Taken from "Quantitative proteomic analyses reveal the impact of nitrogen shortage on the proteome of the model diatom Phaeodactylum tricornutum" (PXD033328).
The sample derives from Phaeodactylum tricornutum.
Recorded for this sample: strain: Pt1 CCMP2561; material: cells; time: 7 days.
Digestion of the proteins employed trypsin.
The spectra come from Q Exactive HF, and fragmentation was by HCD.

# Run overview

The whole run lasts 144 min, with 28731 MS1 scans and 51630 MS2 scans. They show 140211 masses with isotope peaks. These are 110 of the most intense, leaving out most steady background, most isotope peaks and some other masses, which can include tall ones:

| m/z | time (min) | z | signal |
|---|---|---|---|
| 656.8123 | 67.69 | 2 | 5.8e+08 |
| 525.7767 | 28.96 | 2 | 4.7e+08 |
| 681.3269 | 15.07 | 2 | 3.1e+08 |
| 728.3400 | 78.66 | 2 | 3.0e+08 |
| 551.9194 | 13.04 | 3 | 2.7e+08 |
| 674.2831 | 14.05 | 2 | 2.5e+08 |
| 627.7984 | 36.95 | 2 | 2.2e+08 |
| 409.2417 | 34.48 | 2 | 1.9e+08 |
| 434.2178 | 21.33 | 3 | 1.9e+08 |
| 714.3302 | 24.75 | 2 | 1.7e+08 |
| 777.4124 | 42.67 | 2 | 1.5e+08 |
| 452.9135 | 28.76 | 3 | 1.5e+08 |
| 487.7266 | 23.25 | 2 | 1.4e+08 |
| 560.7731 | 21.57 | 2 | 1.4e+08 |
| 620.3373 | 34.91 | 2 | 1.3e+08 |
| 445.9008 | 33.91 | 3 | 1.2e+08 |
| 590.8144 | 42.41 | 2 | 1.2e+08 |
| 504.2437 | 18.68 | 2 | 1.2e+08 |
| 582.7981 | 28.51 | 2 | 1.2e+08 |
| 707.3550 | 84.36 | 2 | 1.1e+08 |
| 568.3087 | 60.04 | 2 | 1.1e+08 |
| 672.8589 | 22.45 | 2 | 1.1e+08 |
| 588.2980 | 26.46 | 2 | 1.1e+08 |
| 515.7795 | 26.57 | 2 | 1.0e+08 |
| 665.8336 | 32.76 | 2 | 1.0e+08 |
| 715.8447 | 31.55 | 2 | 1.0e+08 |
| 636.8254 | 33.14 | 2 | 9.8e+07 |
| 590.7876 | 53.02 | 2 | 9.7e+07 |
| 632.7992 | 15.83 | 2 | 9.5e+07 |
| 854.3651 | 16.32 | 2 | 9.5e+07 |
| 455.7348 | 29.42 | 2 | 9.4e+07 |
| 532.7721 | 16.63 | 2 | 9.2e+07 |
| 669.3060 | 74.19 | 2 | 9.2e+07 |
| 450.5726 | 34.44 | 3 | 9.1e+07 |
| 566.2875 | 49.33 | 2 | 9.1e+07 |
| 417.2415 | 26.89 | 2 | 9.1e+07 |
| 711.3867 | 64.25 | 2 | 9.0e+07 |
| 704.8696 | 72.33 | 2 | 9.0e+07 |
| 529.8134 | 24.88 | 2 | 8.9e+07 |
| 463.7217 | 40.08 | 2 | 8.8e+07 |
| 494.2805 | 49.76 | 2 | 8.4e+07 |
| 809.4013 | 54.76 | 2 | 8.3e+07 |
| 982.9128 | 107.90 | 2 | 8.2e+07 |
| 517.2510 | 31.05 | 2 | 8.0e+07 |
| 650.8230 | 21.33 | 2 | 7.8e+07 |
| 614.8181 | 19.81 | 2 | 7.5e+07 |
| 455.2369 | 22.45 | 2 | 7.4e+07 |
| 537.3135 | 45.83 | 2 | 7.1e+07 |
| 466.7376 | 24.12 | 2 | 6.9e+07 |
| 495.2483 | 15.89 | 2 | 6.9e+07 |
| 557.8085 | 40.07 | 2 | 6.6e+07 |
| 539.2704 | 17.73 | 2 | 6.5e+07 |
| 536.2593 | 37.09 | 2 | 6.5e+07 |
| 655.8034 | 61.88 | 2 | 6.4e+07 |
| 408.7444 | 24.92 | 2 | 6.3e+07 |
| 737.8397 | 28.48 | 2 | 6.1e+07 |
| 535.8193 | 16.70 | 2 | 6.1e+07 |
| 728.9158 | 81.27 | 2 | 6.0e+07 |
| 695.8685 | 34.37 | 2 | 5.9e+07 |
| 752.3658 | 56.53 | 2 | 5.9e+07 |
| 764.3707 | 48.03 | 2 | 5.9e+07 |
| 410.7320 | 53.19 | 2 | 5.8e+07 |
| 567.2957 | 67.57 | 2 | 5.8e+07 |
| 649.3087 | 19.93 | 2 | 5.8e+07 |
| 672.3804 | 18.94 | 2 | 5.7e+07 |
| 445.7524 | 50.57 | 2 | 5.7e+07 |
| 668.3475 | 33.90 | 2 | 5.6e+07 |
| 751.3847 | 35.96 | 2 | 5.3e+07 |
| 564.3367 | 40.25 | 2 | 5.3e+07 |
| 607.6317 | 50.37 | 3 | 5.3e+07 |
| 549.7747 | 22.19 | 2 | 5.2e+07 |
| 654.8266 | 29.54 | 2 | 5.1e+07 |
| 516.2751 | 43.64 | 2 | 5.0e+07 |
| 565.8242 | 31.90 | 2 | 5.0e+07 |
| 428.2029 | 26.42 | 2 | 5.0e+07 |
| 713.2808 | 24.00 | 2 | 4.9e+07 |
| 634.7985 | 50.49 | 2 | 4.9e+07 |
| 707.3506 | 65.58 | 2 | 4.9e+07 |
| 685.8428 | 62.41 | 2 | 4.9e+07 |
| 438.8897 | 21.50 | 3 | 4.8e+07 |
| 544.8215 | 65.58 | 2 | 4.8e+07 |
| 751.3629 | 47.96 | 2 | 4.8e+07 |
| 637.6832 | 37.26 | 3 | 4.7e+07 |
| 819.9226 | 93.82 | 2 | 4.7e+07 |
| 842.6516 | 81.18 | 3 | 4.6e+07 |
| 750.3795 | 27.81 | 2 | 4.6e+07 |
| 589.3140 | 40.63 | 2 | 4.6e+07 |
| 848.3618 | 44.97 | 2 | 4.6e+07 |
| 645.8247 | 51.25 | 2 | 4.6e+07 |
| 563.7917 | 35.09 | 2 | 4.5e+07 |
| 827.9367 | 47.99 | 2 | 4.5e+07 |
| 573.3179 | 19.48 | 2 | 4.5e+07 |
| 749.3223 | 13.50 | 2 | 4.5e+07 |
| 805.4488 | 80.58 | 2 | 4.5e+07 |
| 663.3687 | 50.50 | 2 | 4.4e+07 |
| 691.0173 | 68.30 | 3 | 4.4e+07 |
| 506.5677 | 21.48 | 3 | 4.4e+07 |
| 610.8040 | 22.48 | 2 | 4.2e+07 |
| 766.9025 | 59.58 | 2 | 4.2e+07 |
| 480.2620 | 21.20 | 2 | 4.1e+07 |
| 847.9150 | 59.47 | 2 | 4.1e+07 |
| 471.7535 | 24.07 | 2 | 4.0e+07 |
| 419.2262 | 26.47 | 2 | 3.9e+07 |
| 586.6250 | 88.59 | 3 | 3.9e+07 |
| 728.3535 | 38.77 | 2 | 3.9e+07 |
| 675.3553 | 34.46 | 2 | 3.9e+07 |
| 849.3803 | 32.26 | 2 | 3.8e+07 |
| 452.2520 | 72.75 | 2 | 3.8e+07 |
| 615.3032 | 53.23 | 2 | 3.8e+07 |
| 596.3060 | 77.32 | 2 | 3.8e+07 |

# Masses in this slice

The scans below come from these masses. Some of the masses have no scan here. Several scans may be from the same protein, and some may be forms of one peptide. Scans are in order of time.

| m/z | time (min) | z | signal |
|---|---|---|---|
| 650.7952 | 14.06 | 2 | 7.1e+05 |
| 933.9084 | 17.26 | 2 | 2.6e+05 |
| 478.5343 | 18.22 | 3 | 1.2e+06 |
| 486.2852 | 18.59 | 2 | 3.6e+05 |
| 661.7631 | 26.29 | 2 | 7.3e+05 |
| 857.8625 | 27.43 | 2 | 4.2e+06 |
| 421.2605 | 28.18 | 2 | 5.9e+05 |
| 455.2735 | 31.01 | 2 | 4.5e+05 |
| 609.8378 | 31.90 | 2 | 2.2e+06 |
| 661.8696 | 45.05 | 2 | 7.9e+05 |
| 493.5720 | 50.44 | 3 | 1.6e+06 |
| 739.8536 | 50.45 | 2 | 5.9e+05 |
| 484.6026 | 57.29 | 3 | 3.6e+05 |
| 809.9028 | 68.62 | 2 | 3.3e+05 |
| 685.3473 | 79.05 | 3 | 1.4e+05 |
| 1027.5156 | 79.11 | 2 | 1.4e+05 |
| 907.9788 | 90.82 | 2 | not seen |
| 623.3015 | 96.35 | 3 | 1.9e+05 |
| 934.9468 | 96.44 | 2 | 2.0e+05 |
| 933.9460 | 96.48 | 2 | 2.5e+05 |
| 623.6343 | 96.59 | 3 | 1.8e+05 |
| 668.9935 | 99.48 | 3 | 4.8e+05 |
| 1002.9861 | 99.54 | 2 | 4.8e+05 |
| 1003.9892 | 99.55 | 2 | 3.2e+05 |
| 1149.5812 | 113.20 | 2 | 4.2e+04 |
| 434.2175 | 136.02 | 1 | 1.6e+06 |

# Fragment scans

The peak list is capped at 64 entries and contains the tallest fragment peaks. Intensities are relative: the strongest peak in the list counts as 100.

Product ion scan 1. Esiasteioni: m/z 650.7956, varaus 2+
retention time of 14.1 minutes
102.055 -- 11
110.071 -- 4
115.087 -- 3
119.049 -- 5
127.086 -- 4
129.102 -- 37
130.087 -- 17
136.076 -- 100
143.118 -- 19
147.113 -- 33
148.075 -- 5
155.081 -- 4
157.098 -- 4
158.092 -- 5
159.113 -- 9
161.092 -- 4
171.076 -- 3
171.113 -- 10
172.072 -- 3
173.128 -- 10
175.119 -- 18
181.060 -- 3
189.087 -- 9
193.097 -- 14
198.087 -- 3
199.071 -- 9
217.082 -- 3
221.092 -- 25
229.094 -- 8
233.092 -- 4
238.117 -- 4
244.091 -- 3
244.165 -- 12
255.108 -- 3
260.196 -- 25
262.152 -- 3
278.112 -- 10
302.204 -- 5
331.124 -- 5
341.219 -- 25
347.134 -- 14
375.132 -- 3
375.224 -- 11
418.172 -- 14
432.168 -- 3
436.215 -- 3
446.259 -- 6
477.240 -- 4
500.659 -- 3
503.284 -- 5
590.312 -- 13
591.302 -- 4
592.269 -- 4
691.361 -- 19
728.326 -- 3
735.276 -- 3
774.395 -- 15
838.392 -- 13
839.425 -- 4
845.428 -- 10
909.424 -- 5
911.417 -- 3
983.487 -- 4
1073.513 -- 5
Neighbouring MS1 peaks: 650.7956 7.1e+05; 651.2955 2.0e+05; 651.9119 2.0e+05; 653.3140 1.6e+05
Ions assigned: 147.113: y1 +K, 260.196: y2 +L, 375.224: y3 +D, 503.284: y4 +Q, 590.312: y5 +S, 691.361: y6 +T, 838.392: y7 +M[+15.9949], 909.424: y8 +A, 221.092: b2 +YG, 278.112: b3 +G, 129.102: y1-H2O, 130.087: y1-NH3, 774.395: y7-CH4SO, 845.428: y8-CH4SO, 1073.513: y11-CH4SO, 375.132: b4-NH3, 193.097: a2, 161.092: int. TS-CO, 171.076: int. TS-H2O, 172.072: int. GN, 189.087: int. TS, 229.094: int. GGN, 244.091: int. QD, 331.124: int. SQD, 136.076: imm Y
Match: YGGNAM[+15.9949]TSQDLK (0.99)
Protein: acetylglutamate kinase (PTTT1_LOCUS5746, A0A8J9S0A4)

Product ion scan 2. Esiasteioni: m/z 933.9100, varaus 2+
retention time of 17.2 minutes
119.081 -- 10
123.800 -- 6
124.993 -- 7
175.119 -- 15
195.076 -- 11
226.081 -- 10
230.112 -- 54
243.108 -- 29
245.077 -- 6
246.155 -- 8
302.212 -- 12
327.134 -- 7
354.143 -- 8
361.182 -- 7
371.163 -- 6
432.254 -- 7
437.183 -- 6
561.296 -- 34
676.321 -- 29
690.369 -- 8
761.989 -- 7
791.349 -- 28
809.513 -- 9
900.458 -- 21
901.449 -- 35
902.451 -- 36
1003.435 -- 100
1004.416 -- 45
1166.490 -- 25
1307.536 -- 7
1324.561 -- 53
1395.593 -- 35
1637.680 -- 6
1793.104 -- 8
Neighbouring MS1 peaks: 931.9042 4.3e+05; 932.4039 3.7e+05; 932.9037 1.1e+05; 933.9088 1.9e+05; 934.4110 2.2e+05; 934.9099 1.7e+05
Ions assigned: 175.119: y1 +R, 246.155: y2 +A, 432.254: y4 +SV, 561.296: y5 +E, 676.321: y6 +D, 791.349: y7 +D, 1003.435: y9 +PD, 1166.490: y10 +Y, 1324.561: y12 +GT, 1395.593: y13 +A, 1637.680: y15 +NQ, 230.112: b2 +TQ, 1307.536: y12-NH3, 243.108: int. QN, 245.077: int. DE, 371.163: int. QNQ
Match: TQNQAGTYPDDDESVAR (0.99)
Protein: Shikimate dehydrogenase (NADP(+)) (PHATRDRAFT_45535, B7FY07)

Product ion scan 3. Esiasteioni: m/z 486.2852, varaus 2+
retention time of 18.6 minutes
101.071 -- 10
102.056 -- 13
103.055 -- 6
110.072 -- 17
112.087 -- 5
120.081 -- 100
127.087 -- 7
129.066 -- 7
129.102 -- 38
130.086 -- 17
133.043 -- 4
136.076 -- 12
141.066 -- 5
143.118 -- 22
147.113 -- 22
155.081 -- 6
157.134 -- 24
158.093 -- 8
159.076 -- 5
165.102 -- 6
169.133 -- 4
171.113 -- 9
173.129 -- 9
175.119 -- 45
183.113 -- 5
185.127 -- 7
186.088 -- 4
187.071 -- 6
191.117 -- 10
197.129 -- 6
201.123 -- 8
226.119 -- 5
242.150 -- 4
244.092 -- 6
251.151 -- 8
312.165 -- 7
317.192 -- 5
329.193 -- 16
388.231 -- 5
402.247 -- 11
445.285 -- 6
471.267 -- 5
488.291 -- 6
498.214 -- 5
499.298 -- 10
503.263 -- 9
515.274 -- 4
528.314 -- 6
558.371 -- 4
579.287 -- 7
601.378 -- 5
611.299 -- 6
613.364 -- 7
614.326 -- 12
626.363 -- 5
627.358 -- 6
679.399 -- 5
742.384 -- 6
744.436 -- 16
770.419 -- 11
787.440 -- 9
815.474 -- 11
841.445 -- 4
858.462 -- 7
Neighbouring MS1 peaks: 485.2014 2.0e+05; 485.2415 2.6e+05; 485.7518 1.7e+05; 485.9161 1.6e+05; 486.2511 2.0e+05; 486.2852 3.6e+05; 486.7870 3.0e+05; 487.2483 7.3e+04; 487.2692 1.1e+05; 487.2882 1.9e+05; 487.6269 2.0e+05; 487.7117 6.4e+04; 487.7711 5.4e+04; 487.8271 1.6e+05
Ions assigned: 175.119: y1 +R, 317.192: y3 +AA, 488.291: y4 +K[+43.0058], 601.378: y5 +L, 787.440: y7 +GE, 185.127: b2 +IA, 242.150: b3 +G, 158.093: y1-NH3, 471.267: y4-NH3, 770.419: y7-NH3, 841.445: y8-NH3, 157.134: a2, 102.056: imm E, 112.087: imm R-NH3
Match: IAGELK[+43.0058]AAR (0.85)
Protein: acetylglutamate kinase (PTTT1_LOCUS5746, A0A8J9S0A4)

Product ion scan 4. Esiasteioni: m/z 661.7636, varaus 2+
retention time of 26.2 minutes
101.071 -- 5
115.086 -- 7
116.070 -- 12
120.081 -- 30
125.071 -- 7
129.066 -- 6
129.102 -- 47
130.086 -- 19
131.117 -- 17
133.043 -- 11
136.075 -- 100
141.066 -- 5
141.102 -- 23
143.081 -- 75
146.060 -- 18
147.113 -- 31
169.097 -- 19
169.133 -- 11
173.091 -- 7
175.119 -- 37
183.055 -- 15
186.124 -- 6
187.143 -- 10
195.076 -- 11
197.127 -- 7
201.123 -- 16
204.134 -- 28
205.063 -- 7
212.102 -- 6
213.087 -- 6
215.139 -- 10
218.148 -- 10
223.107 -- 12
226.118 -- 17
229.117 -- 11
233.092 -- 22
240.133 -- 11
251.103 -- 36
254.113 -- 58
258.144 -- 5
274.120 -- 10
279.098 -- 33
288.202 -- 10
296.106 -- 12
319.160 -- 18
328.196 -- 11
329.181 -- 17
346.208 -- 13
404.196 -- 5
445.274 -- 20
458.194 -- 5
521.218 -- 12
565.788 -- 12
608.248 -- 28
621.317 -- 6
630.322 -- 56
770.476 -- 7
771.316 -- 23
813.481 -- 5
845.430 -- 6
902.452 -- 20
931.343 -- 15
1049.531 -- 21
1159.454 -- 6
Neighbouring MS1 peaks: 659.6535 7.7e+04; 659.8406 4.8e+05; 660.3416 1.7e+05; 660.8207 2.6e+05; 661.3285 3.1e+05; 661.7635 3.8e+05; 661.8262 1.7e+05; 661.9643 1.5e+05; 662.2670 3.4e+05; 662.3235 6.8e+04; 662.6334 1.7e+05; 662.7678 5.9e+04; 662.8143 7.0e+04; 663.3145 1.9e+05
Ions assigned: 147.113: y1 +K, 204.134: y2 +G, 319.160: y3 +D, 521.218: y5 +SD, 608.248: y6 +S, 771.316: y7 +Y, 931.343: y8 +C[+57.0215], 1159.454: y10 +DL, 279.098: b2 +YD, 129.102: y1-H2O, 130.086: y1-NH3, 186.124: y2-H2O, 251.103: a2, 133.043: imm C(cam), 136.075: imm Y
Match: YDLC[+57.0215]YSSDDGK (0.99)
Protein: Plastid Omp85-like protein (D6N169)

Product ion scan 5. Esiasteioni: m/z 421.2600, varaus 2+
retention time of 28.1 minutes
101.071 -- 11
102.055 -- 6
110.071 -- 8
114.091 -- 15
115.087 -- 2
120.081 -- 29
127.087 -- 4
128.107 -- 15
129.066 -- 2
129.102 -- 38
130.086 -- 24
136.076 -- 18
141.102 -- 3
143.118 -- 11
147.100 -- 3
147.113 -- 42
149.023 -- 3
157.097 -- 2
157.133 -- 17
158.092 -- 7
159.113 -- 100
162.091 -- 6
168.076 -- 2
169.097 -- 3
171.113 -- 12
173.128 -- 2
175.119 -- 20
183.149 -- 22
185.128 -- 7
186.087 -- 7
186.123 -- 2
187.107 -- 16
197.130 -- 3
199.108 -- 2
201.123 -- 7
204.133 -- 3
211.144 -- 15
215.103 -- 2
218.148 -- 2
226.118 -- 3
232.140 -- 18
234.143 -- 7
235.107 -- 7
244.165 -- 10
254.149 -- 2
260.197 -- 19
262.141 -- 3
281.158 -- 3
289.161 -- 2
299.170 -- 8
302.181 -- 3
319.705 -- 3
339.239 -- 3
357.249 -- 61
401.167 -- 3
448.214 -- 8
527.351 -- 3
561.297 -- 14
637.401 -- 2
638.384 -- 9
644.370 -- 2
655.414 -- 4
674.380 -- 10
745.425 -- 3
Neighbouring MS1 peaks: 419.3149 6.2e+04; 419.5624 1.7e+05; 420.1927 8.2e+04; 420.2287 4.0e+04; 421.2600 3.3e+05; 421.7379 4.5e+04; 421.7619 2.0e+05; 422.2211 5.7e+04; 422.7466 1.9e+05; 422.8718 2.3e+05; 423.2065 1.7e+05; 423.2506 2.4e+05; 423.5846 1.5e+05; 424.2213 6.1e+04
Ions assigned: 147.113: y1 +K, 260.197: y2 +L, 357.249: y3 +P, 527.351: y5 +GI, 655.414: y6 +Q, 187.107: b2 +SV, 129.102: y1-H2O, 130.086: y1-NH3, 339.239: y3-H2O, 638.384: y6-NH3, 169.097: b2-H2O, 159.113: a2, 299.170: int. QGI, 101.071: imm Q
Match: SVQGIPLK (0.95)
Protein: Plastid Omp85-like protein (D6N169)

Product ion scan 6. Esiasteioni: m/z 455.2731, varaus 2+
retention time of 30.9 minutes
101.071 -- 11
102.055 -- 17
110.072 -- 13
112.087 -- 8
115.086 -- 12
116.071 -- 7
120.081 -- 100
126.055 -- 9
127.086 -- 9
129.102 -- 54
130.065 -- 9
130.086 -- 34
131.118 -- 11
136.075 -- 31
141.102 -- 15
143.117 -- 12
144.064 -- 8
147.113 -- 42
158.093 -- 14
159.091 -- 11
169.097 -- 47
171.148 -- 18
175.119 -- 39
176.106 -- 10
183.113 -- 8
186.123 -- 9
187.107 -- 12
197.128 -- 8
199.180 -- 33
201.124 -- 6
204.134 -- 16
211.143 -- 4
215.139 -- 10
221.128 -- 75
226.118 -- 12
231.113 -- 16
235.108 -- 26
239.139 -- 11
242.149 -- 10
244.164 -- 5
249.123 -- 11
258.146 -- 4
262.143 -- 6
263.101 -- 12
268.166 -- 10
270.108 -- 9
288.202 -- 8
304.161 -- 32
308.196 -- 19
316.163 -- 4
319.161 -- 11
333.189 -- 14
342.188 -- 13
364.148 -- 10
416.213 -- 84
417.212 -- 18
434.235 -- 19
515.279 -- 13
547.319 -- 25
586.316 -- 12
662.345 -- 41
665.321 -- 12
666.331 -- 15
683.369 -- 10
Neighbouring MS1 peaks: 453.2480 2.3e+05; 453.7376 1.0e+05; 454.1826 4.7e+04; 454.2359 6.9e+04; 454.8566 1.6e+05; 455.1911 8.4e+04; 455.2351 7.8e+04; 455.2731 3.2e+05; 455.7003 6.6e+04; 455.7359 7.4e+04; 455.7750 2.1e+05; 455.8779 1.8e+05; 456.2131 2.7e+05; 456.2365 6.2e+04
Ions assigned: 147.113: y1 +K, 262.143: y2 +D, 319.161: y3 +G, 416.213: y4 +P, 515.279: y5 +V, 258.146: y5(2+), 586.316: y6 +A, 683.369: y7 +P, 342.188: y7(2+), 129.102: y1-H2O, 130.086: y1-NH3, 333.189: y7-H2O(2+), 199.180: a2, 268.166: int. PAV, 270.108: int. PGD
Match: LIPAVPGDK (0.99)
Protein: Shikimate dehydrogenase (NADP(+)) (PHATRDRAFT_45535, B7FY07)

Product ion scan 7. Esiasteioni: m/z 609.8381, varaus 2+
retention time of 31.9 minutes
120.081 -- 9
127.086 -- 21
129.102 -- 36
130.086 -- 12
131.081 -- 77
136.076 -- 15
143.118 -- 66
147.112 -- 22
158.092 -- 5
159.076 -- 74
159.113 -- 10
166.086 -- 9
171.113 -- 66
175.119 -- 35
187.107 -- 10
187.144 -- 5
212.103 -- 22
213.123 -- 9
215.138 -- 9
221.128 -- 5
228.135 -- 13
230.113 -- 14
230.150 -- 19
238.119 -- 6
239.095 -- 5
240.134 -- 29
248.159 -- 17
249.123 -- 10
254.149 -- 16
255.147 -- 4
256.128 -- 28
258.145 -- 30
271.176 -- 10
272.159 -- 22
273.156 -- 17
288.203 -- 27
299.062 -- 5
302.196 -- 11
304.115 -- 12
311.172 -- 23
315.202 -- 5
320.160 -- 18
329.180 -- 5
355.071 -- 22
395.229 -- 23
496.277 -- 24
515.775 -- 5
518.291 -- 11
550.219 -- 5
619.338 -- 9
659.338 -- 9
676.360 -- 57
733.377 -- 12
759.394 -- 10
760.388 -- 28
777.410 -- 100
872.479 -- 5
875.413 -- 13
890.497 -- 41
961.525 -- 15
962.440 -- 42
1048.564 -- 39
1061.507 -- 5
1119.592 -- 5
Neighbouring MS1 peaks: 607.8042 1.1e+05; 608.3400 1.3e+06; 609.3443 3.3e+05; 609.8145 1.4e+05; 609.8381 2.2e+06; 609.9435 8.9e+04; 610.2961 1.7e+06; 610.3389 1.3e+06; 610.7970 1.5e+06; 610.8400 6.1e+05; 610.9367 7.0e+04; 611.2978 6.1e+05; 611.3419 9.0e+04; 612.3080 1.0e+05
Ions assigned: 175.119: y1 +R, 288.203: y2 +L, 518.291: y4 +TE, 619.338: y5 +T, 676.360: y6 +G, 777.410: y7 +T, 890.497: y8 +L, 961.525: y9 +A, 1048.564: y10 +S, 1119.592: y11 +A, 171.113: b2 +VA, 258.145: b3 +S, 329.180: b4 +A, 158.092: y1-NH3, 271.176: y2-NH3, 659.338: y6-NH3, 759.394: y7-H2O, 760.388: y7-NH3, 872.479: y8-H2O, 515.775: y10-H2O(2+), 240.134: b3-H2O, 311.172: b4-H2O, 143.118: a2, 230.150: a3, 131.081: int. AS-CO, 159.076: int. AS, 187.144: int. LT-CO, 212.103: int. ASA-H2O, 215.138: int. LT, 230.113: int. ASA, 254.149: int. SAL-H2O, 272.159: int. SAL
Match: VASALTGTTELR (0.99)
Protein: Plastid Omp85-like protein (D6N169)

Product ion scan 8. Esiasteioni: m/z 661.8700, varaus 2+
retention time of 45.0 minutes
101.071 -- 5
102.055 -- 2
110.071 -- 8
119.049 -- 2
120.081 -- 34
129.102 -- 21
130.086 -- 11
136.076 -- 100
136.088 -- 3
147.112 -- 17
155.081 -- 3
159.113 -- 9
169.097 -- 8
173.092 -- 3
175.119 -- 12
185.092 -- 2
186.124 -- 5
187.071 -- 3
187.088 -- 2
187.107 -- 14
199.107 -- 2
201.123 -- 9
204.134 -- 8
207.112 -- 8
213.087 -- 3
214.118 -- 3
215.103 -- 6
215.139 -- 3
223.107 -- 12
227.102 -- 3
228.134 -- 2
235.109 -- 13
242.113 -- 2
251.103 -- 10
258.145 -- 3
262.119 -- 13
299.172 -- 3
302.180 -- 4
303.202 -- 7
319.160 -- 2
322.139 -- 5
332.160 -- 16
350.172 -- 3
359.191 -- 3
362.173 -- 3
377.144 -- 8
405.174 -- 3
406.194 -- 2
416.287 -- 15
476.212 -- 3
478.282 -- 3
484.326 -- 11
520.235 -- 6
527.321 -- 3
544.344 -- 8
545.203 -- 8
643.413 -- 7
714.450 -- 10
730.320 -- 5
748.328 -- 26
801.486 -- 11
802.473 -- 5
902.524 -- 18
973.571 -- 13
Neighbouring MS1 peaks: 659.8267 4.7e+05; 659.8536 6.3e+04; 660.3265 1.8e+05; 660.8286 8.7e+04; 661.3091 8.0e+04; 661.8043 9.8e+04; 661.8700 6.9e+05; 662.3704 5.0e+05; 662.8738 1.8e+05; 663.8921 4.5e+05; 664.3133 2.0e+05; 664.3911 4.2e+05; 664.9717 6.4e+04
Ions assigned: 147.112: y1 +K, 303.202: y3 +GV, 416.287: y4 +L, 544.344: y5 +Q, 643.413: y6 +V, 714.450: y7 +A, 801.486: y8 +S, 902.524: y9 +T, 973.571: y10 +A, 187.107: b2 +VS, 350.172: b3 +Y, 129.102: y1-H2O, 130.086: y1-NH3, 527.321: y5-NH3, 478.282: y10-H2O(2+), 169.097: b2-H2O, 332.160: b3-H2O, 159.113: a2, 155.081: int. AT-H2O, 173.092: int. AT, 207.112: int. YA-CO, 223.107: int. SY-CO, 228.134: int. VQ, 235.109: int. YA, 251.103: int. SY, 258.145: int. SAV, 299.172: int. AVQ, 322.139: int. SYA, 359.191: int. TSAV, 101.071: imm Q, 136.076: imm Y
Match: VSYATSAVQLGVK (0.99)
Protein: acetylglutamate kinase (PTTT1_LOCUS5746, A0A8J9S0A4)

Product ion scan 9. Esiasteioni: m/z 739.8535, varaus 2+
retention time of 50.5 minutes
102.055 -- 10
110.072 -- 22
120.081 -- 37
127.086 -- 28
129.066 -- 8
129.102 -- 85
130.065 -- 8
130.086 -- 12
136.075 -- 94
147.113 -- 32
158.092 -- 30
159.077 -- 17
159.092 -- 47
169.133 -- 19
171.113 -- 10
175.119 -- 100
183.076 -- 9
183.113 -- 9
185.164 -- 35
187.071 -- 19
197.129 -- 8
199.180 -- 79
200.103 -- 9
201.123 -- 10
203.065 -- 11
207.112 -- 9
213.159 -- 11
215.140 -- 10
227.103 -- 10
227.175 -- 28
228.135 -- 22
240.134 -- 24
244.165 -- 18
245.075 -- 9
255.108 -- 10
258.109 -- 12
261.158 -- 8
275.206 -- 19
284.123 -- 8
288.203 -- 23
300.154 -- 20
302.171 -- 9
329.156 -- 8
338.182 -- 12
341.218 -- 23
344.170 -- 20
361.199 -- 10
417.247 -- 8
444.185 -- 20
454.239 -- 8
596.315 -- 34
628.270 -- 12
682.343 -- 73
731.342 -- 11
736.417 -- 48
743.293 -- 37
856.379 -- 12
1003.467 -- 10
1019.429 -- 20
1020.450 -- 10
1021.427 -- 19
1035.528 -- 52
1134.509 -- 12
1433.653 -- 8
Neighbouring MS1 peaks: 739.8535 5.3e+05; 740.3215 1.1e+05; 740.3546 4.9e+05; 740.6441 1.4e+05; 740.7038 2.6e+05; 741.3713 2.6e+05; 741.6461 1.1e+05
Ions assigned: 175.119: y1 +R, 361.199: y2 +W, 736.417: y5 +IYV, 1035.528: y8 +PSD, 596.315: y9(2+) +R, 682.343: y11(2+) +GD, 444.185: b4, 628.270: b6 +PS, 743.293: b7 +D, 856.379: b8 +I, 158.092: y1-NH3, 344.170: y2-NH3, 731.342: prec-NH3(2+), 203.065: int. SD, 329.156: int. GDR, 136.075: imm Y, 159.092: imm W
Match: DGDRPSDIYVWR (0.99)
Protein: Plastid lipid-associated protein/fibrillin conserved domain-containing protein (PTTT1_LOCUS7408, A0A8J9RZW3)

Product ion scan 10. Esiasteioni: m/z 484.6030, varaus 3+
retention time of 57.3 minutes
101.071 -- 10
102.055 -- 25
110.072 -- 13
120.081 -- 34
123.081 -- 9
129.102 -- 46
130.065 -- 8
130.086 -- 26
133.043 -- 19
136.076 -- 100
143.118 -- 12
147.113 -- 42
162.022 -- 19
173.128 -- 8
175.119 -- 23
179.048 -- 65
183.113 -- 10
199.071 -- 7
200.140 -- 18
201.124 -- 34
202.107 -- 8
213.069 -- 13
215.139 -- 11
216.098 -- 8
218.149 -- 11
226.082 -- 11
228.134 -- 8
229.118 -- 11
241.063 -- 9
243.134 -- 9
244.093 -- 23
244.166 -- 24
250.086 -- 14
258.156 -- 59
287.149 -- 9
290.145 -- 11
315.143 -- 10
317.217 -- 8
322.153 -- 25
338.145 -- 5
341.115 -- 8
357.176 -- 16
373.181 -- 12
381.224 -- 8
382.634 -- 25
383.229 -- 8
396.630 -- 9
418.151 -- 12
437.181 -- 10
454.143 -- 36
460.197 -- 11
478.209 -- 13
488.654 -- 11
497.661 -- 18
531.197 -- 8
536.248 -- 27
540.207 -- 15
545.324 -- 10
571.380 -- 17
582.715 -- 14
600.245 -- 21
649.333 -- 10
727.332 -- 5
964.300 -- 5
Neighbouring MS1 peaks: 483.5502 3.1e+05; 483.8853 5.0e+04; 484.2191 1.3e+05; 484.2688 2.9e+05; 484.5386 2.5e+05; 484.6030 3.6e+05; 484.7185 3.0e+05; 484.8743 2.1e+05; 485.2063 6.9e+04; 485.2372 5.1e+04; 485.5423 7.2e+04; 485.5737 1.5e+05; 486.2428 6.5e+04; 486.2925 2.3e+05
Ions assigned: 147.113: y1 +K, 218.149: y2 +A, 317.217: y3 +V, 545.324: y5 +ID, 229.118: b2 +VE, 129.102: y1-H2O, 130.086: y1-NH3, 200.140: y2-H2O, 201.124: a2, 102.055: imm E, 110.072: imm H
Match: VENLEAHLIDVAK isolated at M+1 (0.80)
Protein: Shikimate dehydrogenase (NADP(+)) (PHATRDRAFT_45535, B7FY07), if the peptide is right

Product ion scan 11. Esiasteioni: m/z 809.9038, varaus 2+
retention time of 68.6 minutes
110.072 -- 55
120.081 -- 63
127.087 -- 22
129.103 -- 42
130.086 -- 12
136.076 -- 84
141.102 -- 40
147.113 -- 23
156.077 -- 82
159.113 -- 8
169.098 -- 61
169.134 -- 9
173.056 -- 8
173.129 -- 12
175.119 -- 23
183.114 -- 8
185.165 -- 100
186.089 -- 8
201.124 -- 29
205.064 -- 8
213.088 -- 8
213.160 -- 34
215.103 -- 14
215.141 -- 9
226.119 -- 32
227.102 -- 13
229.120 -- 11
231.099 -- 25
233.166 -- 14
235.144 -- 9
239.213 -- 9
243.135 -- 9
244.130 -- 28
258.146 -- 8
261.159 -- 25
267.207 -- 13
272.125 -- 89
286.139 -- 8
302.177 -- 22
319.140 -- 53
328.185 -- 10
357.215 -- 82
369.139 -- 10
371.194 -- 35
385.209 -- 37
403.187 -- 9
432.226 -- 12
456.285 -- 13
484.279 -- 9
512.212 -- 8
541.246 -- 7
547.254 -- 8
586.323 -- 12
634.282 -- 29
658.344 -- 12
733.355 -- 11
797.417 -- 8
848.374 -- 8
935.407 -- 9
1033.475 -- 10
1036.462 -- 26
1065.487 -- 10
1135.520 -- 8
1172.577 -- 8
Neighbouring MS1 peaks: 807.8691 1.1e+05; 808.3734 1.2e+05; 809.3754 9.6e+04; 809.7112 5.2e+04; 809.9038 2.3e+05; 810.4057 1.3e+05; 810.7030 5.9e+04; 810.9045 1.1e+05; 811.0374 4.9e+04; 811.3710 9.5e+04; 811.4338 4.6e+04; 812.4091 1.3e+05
Ions assigned: 156.077: y1 +H, 319.140: y2 +Y, 432.226: y3 +L, 547.254: y4 +D, 634.282: y5 +S, 733.355: y6 +V, 848.374: y7 +D, 935.407: y8 +S, 1036.462: y9 +T, 1135.520: y10 +V, 213.160: b2 +LV, 328.185: b3 +D, 385.209: b4 +G, 484.279: b5 +V, 185.165: a2, 357.215: a4, 456.285: a5, 272.125: int. VDG, 371.194: int. VDGV, 110.072: imm H, 136.076: imm Y
Match: LVDGVVTSDVSDLYH (0.99)
Protein: C-CAP/cofactor C-like domain-containing protein (PTTT1_LOCUS8434, A0A8J9T702)

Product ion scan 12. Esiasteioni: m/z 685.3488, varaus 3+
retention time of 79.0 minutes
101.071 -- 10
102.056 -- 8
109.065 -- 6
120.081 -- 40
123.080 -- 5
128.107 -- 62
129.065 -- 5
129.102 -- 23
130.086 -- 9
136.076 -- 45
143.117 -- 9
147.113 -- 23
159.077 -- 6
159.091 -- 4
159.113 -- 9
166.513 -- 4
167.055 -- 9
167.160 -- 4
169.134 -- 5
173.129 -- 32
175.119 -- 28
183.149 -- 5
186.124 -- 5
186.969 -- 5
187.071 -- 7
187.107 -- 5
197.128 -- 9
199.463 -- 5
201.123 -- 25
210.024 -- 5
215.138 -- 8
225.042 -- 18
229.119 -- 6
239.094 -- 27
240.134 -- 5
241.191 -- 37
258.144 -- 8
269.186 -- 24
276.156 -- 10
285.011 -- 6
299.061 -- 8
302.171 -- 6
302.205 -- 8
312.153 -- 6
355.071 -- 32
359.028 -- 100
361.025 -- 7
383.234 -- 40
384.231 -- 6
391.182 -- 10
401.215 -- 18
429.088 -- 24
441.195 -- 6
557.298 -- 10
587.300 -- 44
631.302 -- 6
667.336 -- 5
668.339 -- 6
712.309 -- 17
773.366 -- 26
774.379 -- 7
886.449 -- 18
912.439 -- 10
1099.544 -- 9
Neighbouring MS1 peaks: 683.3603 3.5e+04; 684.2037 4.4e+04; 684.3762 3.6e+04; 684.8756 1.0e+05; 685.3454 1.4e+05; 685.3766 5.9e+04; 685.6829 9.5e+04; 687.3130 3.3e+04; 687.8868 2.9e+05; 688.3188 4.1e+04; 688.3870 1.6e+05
Ions assigned: 147.113: y1 +K, 276.156: y2 +E, 391.182: y3 +D, 712.309: y6 +ASY, 912.439: y8 +TV, 201.123: b2 +SL, 631.302: b6, 129.102: y1-H2O, 130.086: y1-NH3, 258.144: y2-H2O, 312.153: b3-NH3, 173.129: a2, 101.071: imm Q, 102.056: imm E, 136.076: imm Y
Match: SLQSSQIGEIVTVASYDEK (0.90)
Protein: Shikimate dehydrogenase (NADP(+)) (PHATRDRAFT_45535, B7FY07)

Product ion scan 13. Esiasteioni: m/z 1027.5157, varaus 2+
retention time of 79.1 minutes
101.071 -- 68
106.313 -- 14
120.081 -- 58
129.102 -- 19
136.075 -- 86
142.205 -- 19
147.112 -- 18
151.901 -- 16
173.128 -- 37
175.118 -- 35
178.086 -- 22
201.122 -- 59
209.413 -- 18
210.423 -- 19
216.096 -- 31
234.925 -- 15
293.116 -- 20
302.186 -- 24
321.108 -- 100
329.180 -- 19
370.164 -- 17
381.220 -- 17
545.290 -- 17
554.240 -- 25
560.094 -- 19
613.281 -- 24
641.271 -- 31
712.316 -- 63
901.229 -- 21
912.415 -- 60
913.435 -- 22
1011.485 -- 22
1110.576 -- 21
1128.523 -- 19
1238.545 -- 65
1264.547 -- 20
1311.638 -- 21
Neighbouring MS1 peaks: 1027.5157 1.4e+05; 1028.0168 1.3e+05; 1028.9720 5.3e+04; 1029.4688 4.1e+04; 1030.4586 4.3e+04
Same neutral mass as scan 12, at another charge and at about the same time. Recurring here: scan 12's b2, y1 and y6.
Ions assigned: 147.112: y1 +K, 554.240: y4 +YDE, 641.271: y5 +S, 712.316: y6 +A, 912.415: y8 +TV, 1011.485: y9 +V, 201.122: b2 +SL, 329.180: b3 +Q, 129.102: y1-H2O, 613.281: b6-H2O, 913.435: b9-NH3, 173.128: a2, 101.071: imm Q, 136.075: imm Y
Match: SLQSSQIGEIVTVASYDEK (0.90)
Protein: Shikimate dehydrogenase (NADP(+)) (PHATRDRAFT_45535, B7FY07)

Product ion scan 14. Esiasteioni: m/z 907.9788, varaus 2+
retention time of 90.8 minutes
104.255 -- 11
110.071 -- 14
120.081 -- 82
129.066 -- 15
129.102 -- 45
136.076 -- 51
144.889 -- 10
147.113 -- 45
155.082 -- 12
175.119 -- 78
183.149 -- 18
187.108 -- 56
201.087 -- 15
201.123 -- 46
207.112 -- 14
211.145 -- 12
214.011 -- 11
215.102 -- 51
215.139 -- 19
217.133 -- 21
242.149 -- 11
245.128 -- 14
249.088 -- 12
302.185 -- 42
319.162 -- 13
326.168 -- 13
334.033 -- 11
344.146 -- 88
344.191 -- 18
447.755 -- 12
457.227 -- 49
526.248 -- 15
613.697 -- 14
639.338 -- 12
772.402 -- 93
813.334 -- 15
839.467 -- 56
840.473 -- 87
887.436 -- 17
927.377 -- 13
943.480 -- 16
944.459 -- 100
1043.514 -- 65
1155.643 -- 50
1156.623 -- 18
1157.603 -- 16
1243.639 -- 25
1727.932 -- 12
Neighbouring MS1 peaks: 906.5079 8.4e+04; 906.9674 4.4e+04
Ions assigned: -
Match: none found

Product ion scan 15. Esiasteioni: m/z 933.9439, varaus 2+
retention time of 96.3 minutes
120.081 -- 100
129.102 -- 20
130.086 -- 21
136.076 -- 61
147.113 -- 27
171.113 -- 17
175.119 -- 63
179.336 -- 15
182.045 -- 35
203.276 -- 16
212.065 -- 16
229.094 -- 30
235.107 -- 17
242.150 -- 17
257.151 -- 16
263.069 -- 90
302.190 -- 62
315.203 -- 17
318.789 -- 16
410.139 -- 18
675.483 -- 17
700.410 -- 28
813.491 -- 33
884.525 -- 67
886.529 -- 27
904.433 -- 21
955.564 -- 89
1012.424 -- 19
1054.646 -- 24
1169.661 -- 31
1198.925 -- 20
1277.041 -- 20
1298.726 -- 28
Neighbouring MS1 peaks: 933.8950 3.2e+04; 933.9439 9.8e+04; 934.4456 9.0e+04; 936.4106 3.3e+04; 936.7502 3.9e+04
Ions assigned: 175.119: y1 +R, 700.410: y6, 813.491: y7 +L, 884.525: y8 +A, 955.564: y9 +A, 1054.646: y10 +V, 1169.661: y11 +D, 263.069: b2 +DM[+15.9949], 410.139: b3 +F, 171.113: int. VA, 242.150: int. LQ, 120.081: imm F
Match: DM[+15.9949]FC[+57.0215]QDVAALQNLGIR (0.99)
Protein: acetylglutamate kinase (PTTT1_LOCUS5746, A0A8J9S0A4)

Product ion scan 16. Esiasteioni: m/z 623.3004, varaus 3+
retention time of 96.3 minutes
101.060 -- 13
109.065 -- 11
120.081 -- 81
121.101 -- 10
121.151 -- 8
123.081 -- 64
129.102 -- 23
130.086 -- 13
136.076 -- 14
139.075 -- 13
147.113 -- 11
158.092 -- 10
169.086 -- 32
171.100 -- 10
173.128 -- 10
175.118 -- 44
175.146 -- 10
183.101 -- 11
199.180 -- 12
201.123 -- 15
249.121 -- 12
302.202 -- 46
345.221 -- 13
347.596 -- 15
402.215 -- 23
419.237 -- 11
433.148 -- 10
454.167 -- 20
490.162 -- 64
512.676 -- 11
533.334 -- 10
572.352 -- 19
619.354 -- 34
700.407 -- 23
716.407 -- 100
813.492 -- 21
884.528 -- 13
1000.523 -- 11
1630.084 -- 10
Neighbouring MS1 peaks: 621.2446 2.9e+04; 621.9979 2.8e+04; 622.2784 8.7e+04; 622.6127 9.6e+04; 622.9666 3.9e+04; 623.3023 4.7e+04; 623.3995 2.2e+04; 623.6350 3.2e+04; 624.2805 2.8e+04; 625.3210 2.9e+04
Ions assigned: 175.118: y1 +R, 345.221: y3 +GI, 572.352: y5 +NL, 700.407: y6 +Q, 813.492: y7 +L, 884.528: y8 +A, 158.092: y1-NH3, 120.081: imm F
Match: DM[+15.9949]FC[+57.0215]QDVAALQNLGIR isolated at M+1 (0.90)
Protein: acetylglutamate kinase (PTTT1_LOCUS5746, A0A8J9S0A4)

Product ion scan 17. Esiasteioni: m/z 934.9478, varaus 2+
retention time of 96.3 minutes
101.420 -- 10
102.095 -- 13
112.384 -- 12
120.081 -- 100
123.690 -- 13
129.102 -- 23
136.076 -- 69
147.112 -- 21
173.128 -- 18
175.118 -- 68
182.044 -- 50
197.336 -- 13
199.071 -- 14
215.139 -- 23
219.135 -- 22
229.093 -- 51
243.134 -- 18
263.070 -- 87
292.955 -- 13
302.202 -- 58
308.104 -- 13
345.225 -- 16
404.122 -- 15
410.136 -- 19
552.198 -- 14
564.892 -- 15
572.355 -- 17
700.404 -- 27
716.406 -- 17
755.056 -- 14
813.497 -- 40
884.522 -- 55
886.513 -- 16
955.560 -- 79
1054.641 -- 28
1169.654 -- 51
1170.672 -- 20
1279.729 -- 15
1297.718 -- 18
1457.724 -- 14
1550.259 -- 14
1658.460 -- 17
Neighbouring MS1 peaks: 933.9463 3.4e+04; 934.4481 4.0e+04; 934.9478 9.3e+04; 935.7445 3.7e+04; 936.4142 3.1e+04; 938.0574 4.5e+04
Ions assigned: 175.118: y1 +R, 345.225: y3 +GI, 572.355: y5 +NL, 700.404: y6 +Q, 813.497: y7 +L, 884.522: y8 +A, 955.560: y9 +A, 1054.641: y10 +V, 1169.654: y11 +D, 1297.718: y12 +Q, 263.070: b2 +DM[+15.9949], 410.136: b3 +F, 1279.729: y12-H2O, 199.071: b2-CH4SO, 308.104: int. FC[+57.0215], 404.122: int. C[+57.0215]QD, 120.081: imm F
Match: DM[+15.9949]FC[+57.0215]QDVAALQNLGIR isolated at M+2 (0.99)
Protein: acetylglutamate kinase (PTTT1_LOCUS5746, A0A8J9S0A4)

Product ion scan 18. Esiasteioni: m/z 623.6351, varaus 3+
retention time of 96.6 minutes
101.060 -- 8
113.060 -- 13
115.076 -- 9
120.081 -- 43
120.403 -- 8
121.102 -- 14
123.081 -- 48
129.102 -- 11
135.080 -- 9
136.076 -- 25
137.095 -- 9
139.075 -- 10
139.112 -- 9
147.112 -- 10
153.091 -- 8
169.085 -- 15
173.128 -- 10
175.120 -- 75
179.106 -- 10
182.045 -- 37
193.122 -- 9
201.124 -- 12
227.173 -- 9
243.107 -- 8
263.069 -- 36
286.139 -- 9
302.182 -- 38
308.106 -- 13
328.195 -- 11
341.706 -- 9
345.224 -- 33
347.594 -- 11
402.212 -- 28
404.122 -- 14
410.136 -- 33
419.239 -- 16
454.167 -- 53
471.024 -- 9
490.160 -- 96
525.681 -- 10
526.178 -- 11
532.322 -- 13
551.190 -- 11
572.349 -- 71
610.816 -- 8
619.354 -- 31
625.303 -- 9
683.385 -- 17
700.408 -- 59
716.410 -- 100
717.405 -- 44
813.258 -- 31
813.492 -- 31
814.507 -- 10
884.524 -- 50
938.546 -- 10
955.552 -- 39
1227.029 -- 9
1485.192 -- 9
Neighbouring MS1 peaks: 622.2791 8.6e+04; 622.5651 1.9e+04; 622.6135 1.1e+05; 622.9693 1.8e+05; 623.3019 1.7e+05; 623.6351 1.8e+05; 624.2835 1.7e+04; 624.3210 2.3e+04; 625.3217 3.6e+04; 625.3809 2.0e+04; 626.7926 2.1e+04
Ions assigned: 175.120: y1 +R, 345.224: y3 +GI, 572.349: y5 +NL, 700.408: y6 +Q, 813.492: y7 +L, 884.524: y8 +A, 263.069: b2 +DM[+15.9949], 410.136: b3 +F, 813.258: b6 +C[+57.0215]QD, 328.195: y3-NH3, 683.385: y6-NH3, 938.546: y9-NH3, 286.139: int. DVA, 404.122: int. C[+57.0215]QD, 551.190: int. FC[+57.0215]QD, 120.081: imm F
Match: DM[+15.9949]FC[+57.0215]QDVAALQNLGIR isolated at M+2 (0.99)
Protein: acetylglutamate kinase (PTTT1_LOCUS5746, A0A8J9S0A4)

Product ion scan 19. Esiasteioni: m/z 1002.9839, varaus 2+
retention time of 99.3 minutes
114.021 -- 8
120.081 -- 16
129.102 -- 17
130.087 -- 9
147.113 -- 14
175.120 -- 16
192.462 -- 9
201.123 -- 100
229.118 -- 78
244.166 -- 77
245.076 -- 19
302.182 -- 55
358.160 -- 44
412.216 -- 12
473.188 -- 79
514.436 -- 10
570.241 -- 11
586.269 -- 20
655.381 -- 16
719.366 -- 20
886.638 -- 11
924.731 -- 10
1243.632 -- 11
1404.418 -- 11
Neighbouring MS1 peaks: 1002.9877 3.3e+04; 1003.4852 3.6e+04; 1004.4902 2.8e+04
Ions assigned: 147.113: y1 +K, 244.166: y2 +P, 229.118: b2 +DI, 358.160: b3 +E, 473.188: b4 +D, 586.269: b5 +L, 129.102: y1-H2O, 130.087: y1-NH3, 655.381: y7-CH4SO, 201.123: a2, 245.076: int. ED
Match: DIEDLIEDETITGGM[+15.9949]IPK (0.90)
Protein: acetylglutamate kinase (PTTT1_LOCUS5746, A0A8J9S0A4)

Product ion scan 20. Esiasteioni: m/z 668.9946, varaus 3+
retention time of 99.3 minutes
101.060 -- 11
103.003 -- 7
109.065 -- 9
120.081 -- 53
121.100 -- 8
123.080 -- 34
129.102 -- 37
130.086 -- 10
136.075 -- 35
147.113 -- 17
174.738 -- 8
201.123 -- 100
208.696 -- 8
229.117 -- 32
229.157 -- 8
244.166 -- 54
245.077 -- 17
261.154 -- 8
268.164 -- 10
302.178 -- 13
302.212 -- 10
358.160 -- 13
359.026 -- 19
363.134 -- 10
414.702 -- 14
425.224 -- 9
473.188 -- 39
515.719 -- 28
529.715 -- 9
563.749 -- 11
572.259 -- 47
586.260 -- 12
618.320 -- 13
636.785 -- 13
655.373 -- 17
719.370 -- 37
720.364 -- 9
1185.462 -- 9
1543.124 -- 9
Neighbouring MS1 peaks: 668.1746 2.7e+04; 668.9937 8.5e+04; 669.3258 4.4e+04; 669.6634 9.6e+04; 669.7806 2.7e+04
Same neutral mass as scan 19, at another charge and at about the same time. The peaks in common include scan 19's b2, b3, b4, y1 and y2.
Ions assigned: 147.113: y1 +K, 244.166: y2 +P, 618.320: y6, 719.370: y7 +T, 229.117: b2 +DI, 358.160: b3 +E, 473.188: b4 +D, 129.102: y1-H2O, 130.086: y1-NH3, 655.373: y7-CH4SO, 201.123: a2, 363.134: int. TGGM[+15.9949]
Match: DIEDLIEDETITGGM[+15.9949]IPK (0.90)
Protein: acetylglutamate kinase (PTTT1_LOCUS5746, A0A8J9S0A4)

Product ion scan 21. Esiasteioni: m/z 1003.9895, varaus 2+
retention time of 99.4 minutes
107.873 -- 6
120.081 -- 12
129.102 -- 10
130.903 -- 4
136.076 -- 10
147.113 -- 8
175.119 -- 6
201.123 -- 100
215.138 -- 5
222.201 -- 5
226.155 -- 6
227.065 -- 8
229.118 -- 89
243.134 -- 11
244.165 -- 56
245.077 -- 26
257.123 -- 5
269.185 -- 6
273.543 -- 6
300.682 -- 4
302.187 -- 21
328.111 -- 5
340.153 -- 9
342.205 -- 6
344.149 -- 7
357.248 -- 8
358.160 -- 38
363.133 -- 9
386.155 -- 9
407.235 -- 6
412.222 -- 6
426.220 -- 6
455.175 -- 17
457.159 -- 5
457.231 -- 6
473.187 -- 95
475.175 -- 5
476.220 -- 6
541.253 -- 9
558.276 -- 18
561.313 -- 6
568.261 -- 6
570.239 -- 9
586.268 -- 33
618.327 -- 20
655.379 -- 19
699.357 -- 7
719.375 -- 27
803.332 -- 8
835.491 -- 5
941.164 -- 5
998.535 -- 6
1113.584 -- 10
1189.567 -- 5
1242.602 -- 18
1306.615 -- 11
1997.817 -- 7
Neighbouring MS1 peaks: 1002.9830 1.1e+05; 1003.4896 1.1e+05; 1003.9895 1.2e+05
Ions assigned: 147.113: y1 +K, 244.165: y2 +P, 357.248: y3 +I, 618.327: y6 +GGM[+15.9949], 719.375: y7 +T, 1306.615: y12, 229.118: b2 +DI, 358.160: b3 +E, 473.187: b4 +D, 586.268: b5 +L, 699.357: b6 +I, 129.102: y1-H2O, 226.155: y2-H2O, 655.379: y7-CH4SO, 1113.584: y11-CH4SO, 340.153: b3-H2O, 455.175: b4-H2O, 568.261: b5-H2O, 201.123: a2, 558.276: a5, 215.138: int. TI, 227.065: int. ED-H2O, 243.134: int. IE, 245.077: int. ED, 342.205: int. DLI, 363.133: int. TGGM[+15.9949]
Match: DIEDLIEDETITGGM[+15.9949]IPK isolated at M+2 (0.99)
Protein: acetylglutamate kinase (PTTT1_LOCUS5746, A0A8J9S0A4)

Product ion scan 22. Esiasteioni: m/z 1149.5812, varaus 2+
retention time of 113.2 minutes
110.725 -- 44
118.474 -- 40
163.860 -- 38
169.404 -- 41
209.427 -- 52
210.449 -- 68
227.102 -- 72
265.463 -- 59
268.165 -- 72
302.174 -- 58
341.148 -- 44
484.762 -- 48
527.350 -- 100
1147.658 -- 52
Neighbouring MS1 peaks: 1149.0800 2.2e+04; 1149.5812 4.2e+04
Ions assigned: 527.350: y5, 1147.658: y11
Match: AFPENSDQIFGITDSFPVAIK isolated at M+2 (0.30)
Protein: Plastid lipid-associated protein/fibrillin conserved domain-containing protein (PTTT1_LOCUS7408, A0A8J9RZW3), if the peptide is right

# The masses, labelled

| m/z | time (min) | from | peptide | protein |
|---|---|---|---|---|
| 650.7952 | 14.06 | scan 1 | YGGNAM[+15.9949]TSQDLK | acetylglutamate kinase (A0A8J9S0A4) |
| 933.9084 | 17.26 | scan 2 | TQNQAGTYPDDDESVAR | Shikimate dehydrogenase (NADP(+)) (B7FY07) |
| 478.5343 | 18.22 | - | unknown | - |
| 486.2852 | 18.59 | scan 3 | IAGELK[+43.0058]AAR | acetylglutamate kinase (A0A8J9S0A4) |
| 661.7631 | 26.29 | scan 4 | YDLC[+57.0215]YSSDDGK | Plastid Omp85-like protein (D6N169) |
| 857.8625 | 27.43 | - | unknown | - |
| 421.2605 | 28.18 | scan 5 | SVQGIPLK | Plastid Omp85-like protein (D6N169) |
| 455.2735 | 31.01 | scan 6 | LIPAVPGDK | Shikimate dehydrogenase (NADP(+)) (B7FY07) |
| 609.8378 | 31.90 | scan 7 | VASALTGTTELR | Plastid Omp85-like protein (D6N169) |
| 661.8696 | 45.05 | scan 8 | VSYATSAVQLGVK | acetylglutamate kinase (A0A8J9S0A4) |
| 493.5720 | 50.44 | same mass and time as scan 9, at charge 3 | DGDRPSDIYVWR | Plastid lipid-associated protein/fibrillin conserved domain-containing protein (A0A8J9RZW3) |
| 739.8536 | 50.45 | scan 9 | DGDRPSDIYVWR | Plastid lipid-associated protein/fibrillin conserved domain-containing protein (A0A8J9RZW3) |
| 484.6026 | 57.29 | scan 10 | VENLEAHLIDVAK isolated at M+1 (uncertain) | Shikimate dehydrogenase (NADP(+)) (B7FY07), if the peptide is right |
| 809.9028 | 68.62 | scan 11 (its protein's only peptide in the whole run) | LVDGVVTSDVSDLYH | C-CAP/cofactor C-like domain-containing protein (A0A8J9T702) (rests on one peptide) |
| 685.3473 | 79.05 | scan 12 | SLQSSQIGEIVTVASYDEK | Shikimate dehydrogenase (NADP(+)) (B7FY07) |
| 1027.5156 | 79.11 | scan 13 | SLQSSQIGEIVTVASYDEK | Shikimate dehydrogenase (NADP(+)) (B7FY07) |
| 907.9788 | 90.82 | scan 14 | unknown | - |
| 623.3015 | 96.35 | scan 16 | DM[+15.9949]FC[+57.0215]QDVAALQNLGIR isolated at M+1 | acetylglutamate kinase (A0A8J9S0A4) |
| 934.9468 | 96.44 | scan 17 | DM[+15.9949]FC[+57.0215]QDVAALQNLGIR isolated at M+2 | acetylglutamate kinase (A0A8J9S0A4) |
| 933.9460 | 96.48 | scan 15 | DM[+15.9949]FC[+57.0215]QDVAALQNLGIR | acetylglutamate kinase (A0A8J9S0A4) |
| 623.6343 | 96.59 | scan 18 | DM[+15.9949]FC[+57.0215]QDVAALQNLGIR isolated at M+2 | acetylglutamate kinase (A0A8J9S0A4) |
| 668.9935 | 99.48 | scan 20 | DIEDLIEDETITGGM[+15.9949]IPK | acetylglutamate kinase (A0A8J9S0A4) |
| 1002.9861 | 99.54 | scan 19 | DIEDLIEDETITGGM[+15.9949]IPK | acetylglutamate kinase (A0A8J9S0A4) |
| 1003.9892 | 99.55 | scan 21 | DIEDLIEDETITGGM[+15.9949]IPK isolated at M+2 | acetylglutamate kinase (A0A8J9S0A4) |
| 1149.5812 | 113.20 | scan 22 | AFPENSDQIFGITDSFPVAIK isolated at M+2 (only a guess) | Plastid lipid-associated protein/fibrillin conserved domain-containing protein (A0A8J9RZW3), if the peptide is right |
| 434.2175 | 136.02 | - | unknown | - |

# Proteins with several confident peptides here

- Scans 1, 3, 8, 15, 16, 17, 18, 19, 20 and 21: 5 peptides of acetylglutamate kinase (PTTT1_LOCUS5746, A0A8J9S0A4). These scans cover residues 66-93, 231-239 and 264-294 of its 330 residues.
- Scans 2, 6, 12 and 13: 3 peptides of Shikimate dehydrogenase (NADP(+)) (PHATRDRAFT_45535, B7FY07). These scans cover residues 89-107, 236-244 and 342-358 of its 835 residues. Scan 10 may belong here too.
- Scans 4, 5 and 7: 3 peptides of Plastid Omp85-like protein (D6N169). These scans cover residues 602-613 and 659-677 of its 690 residues.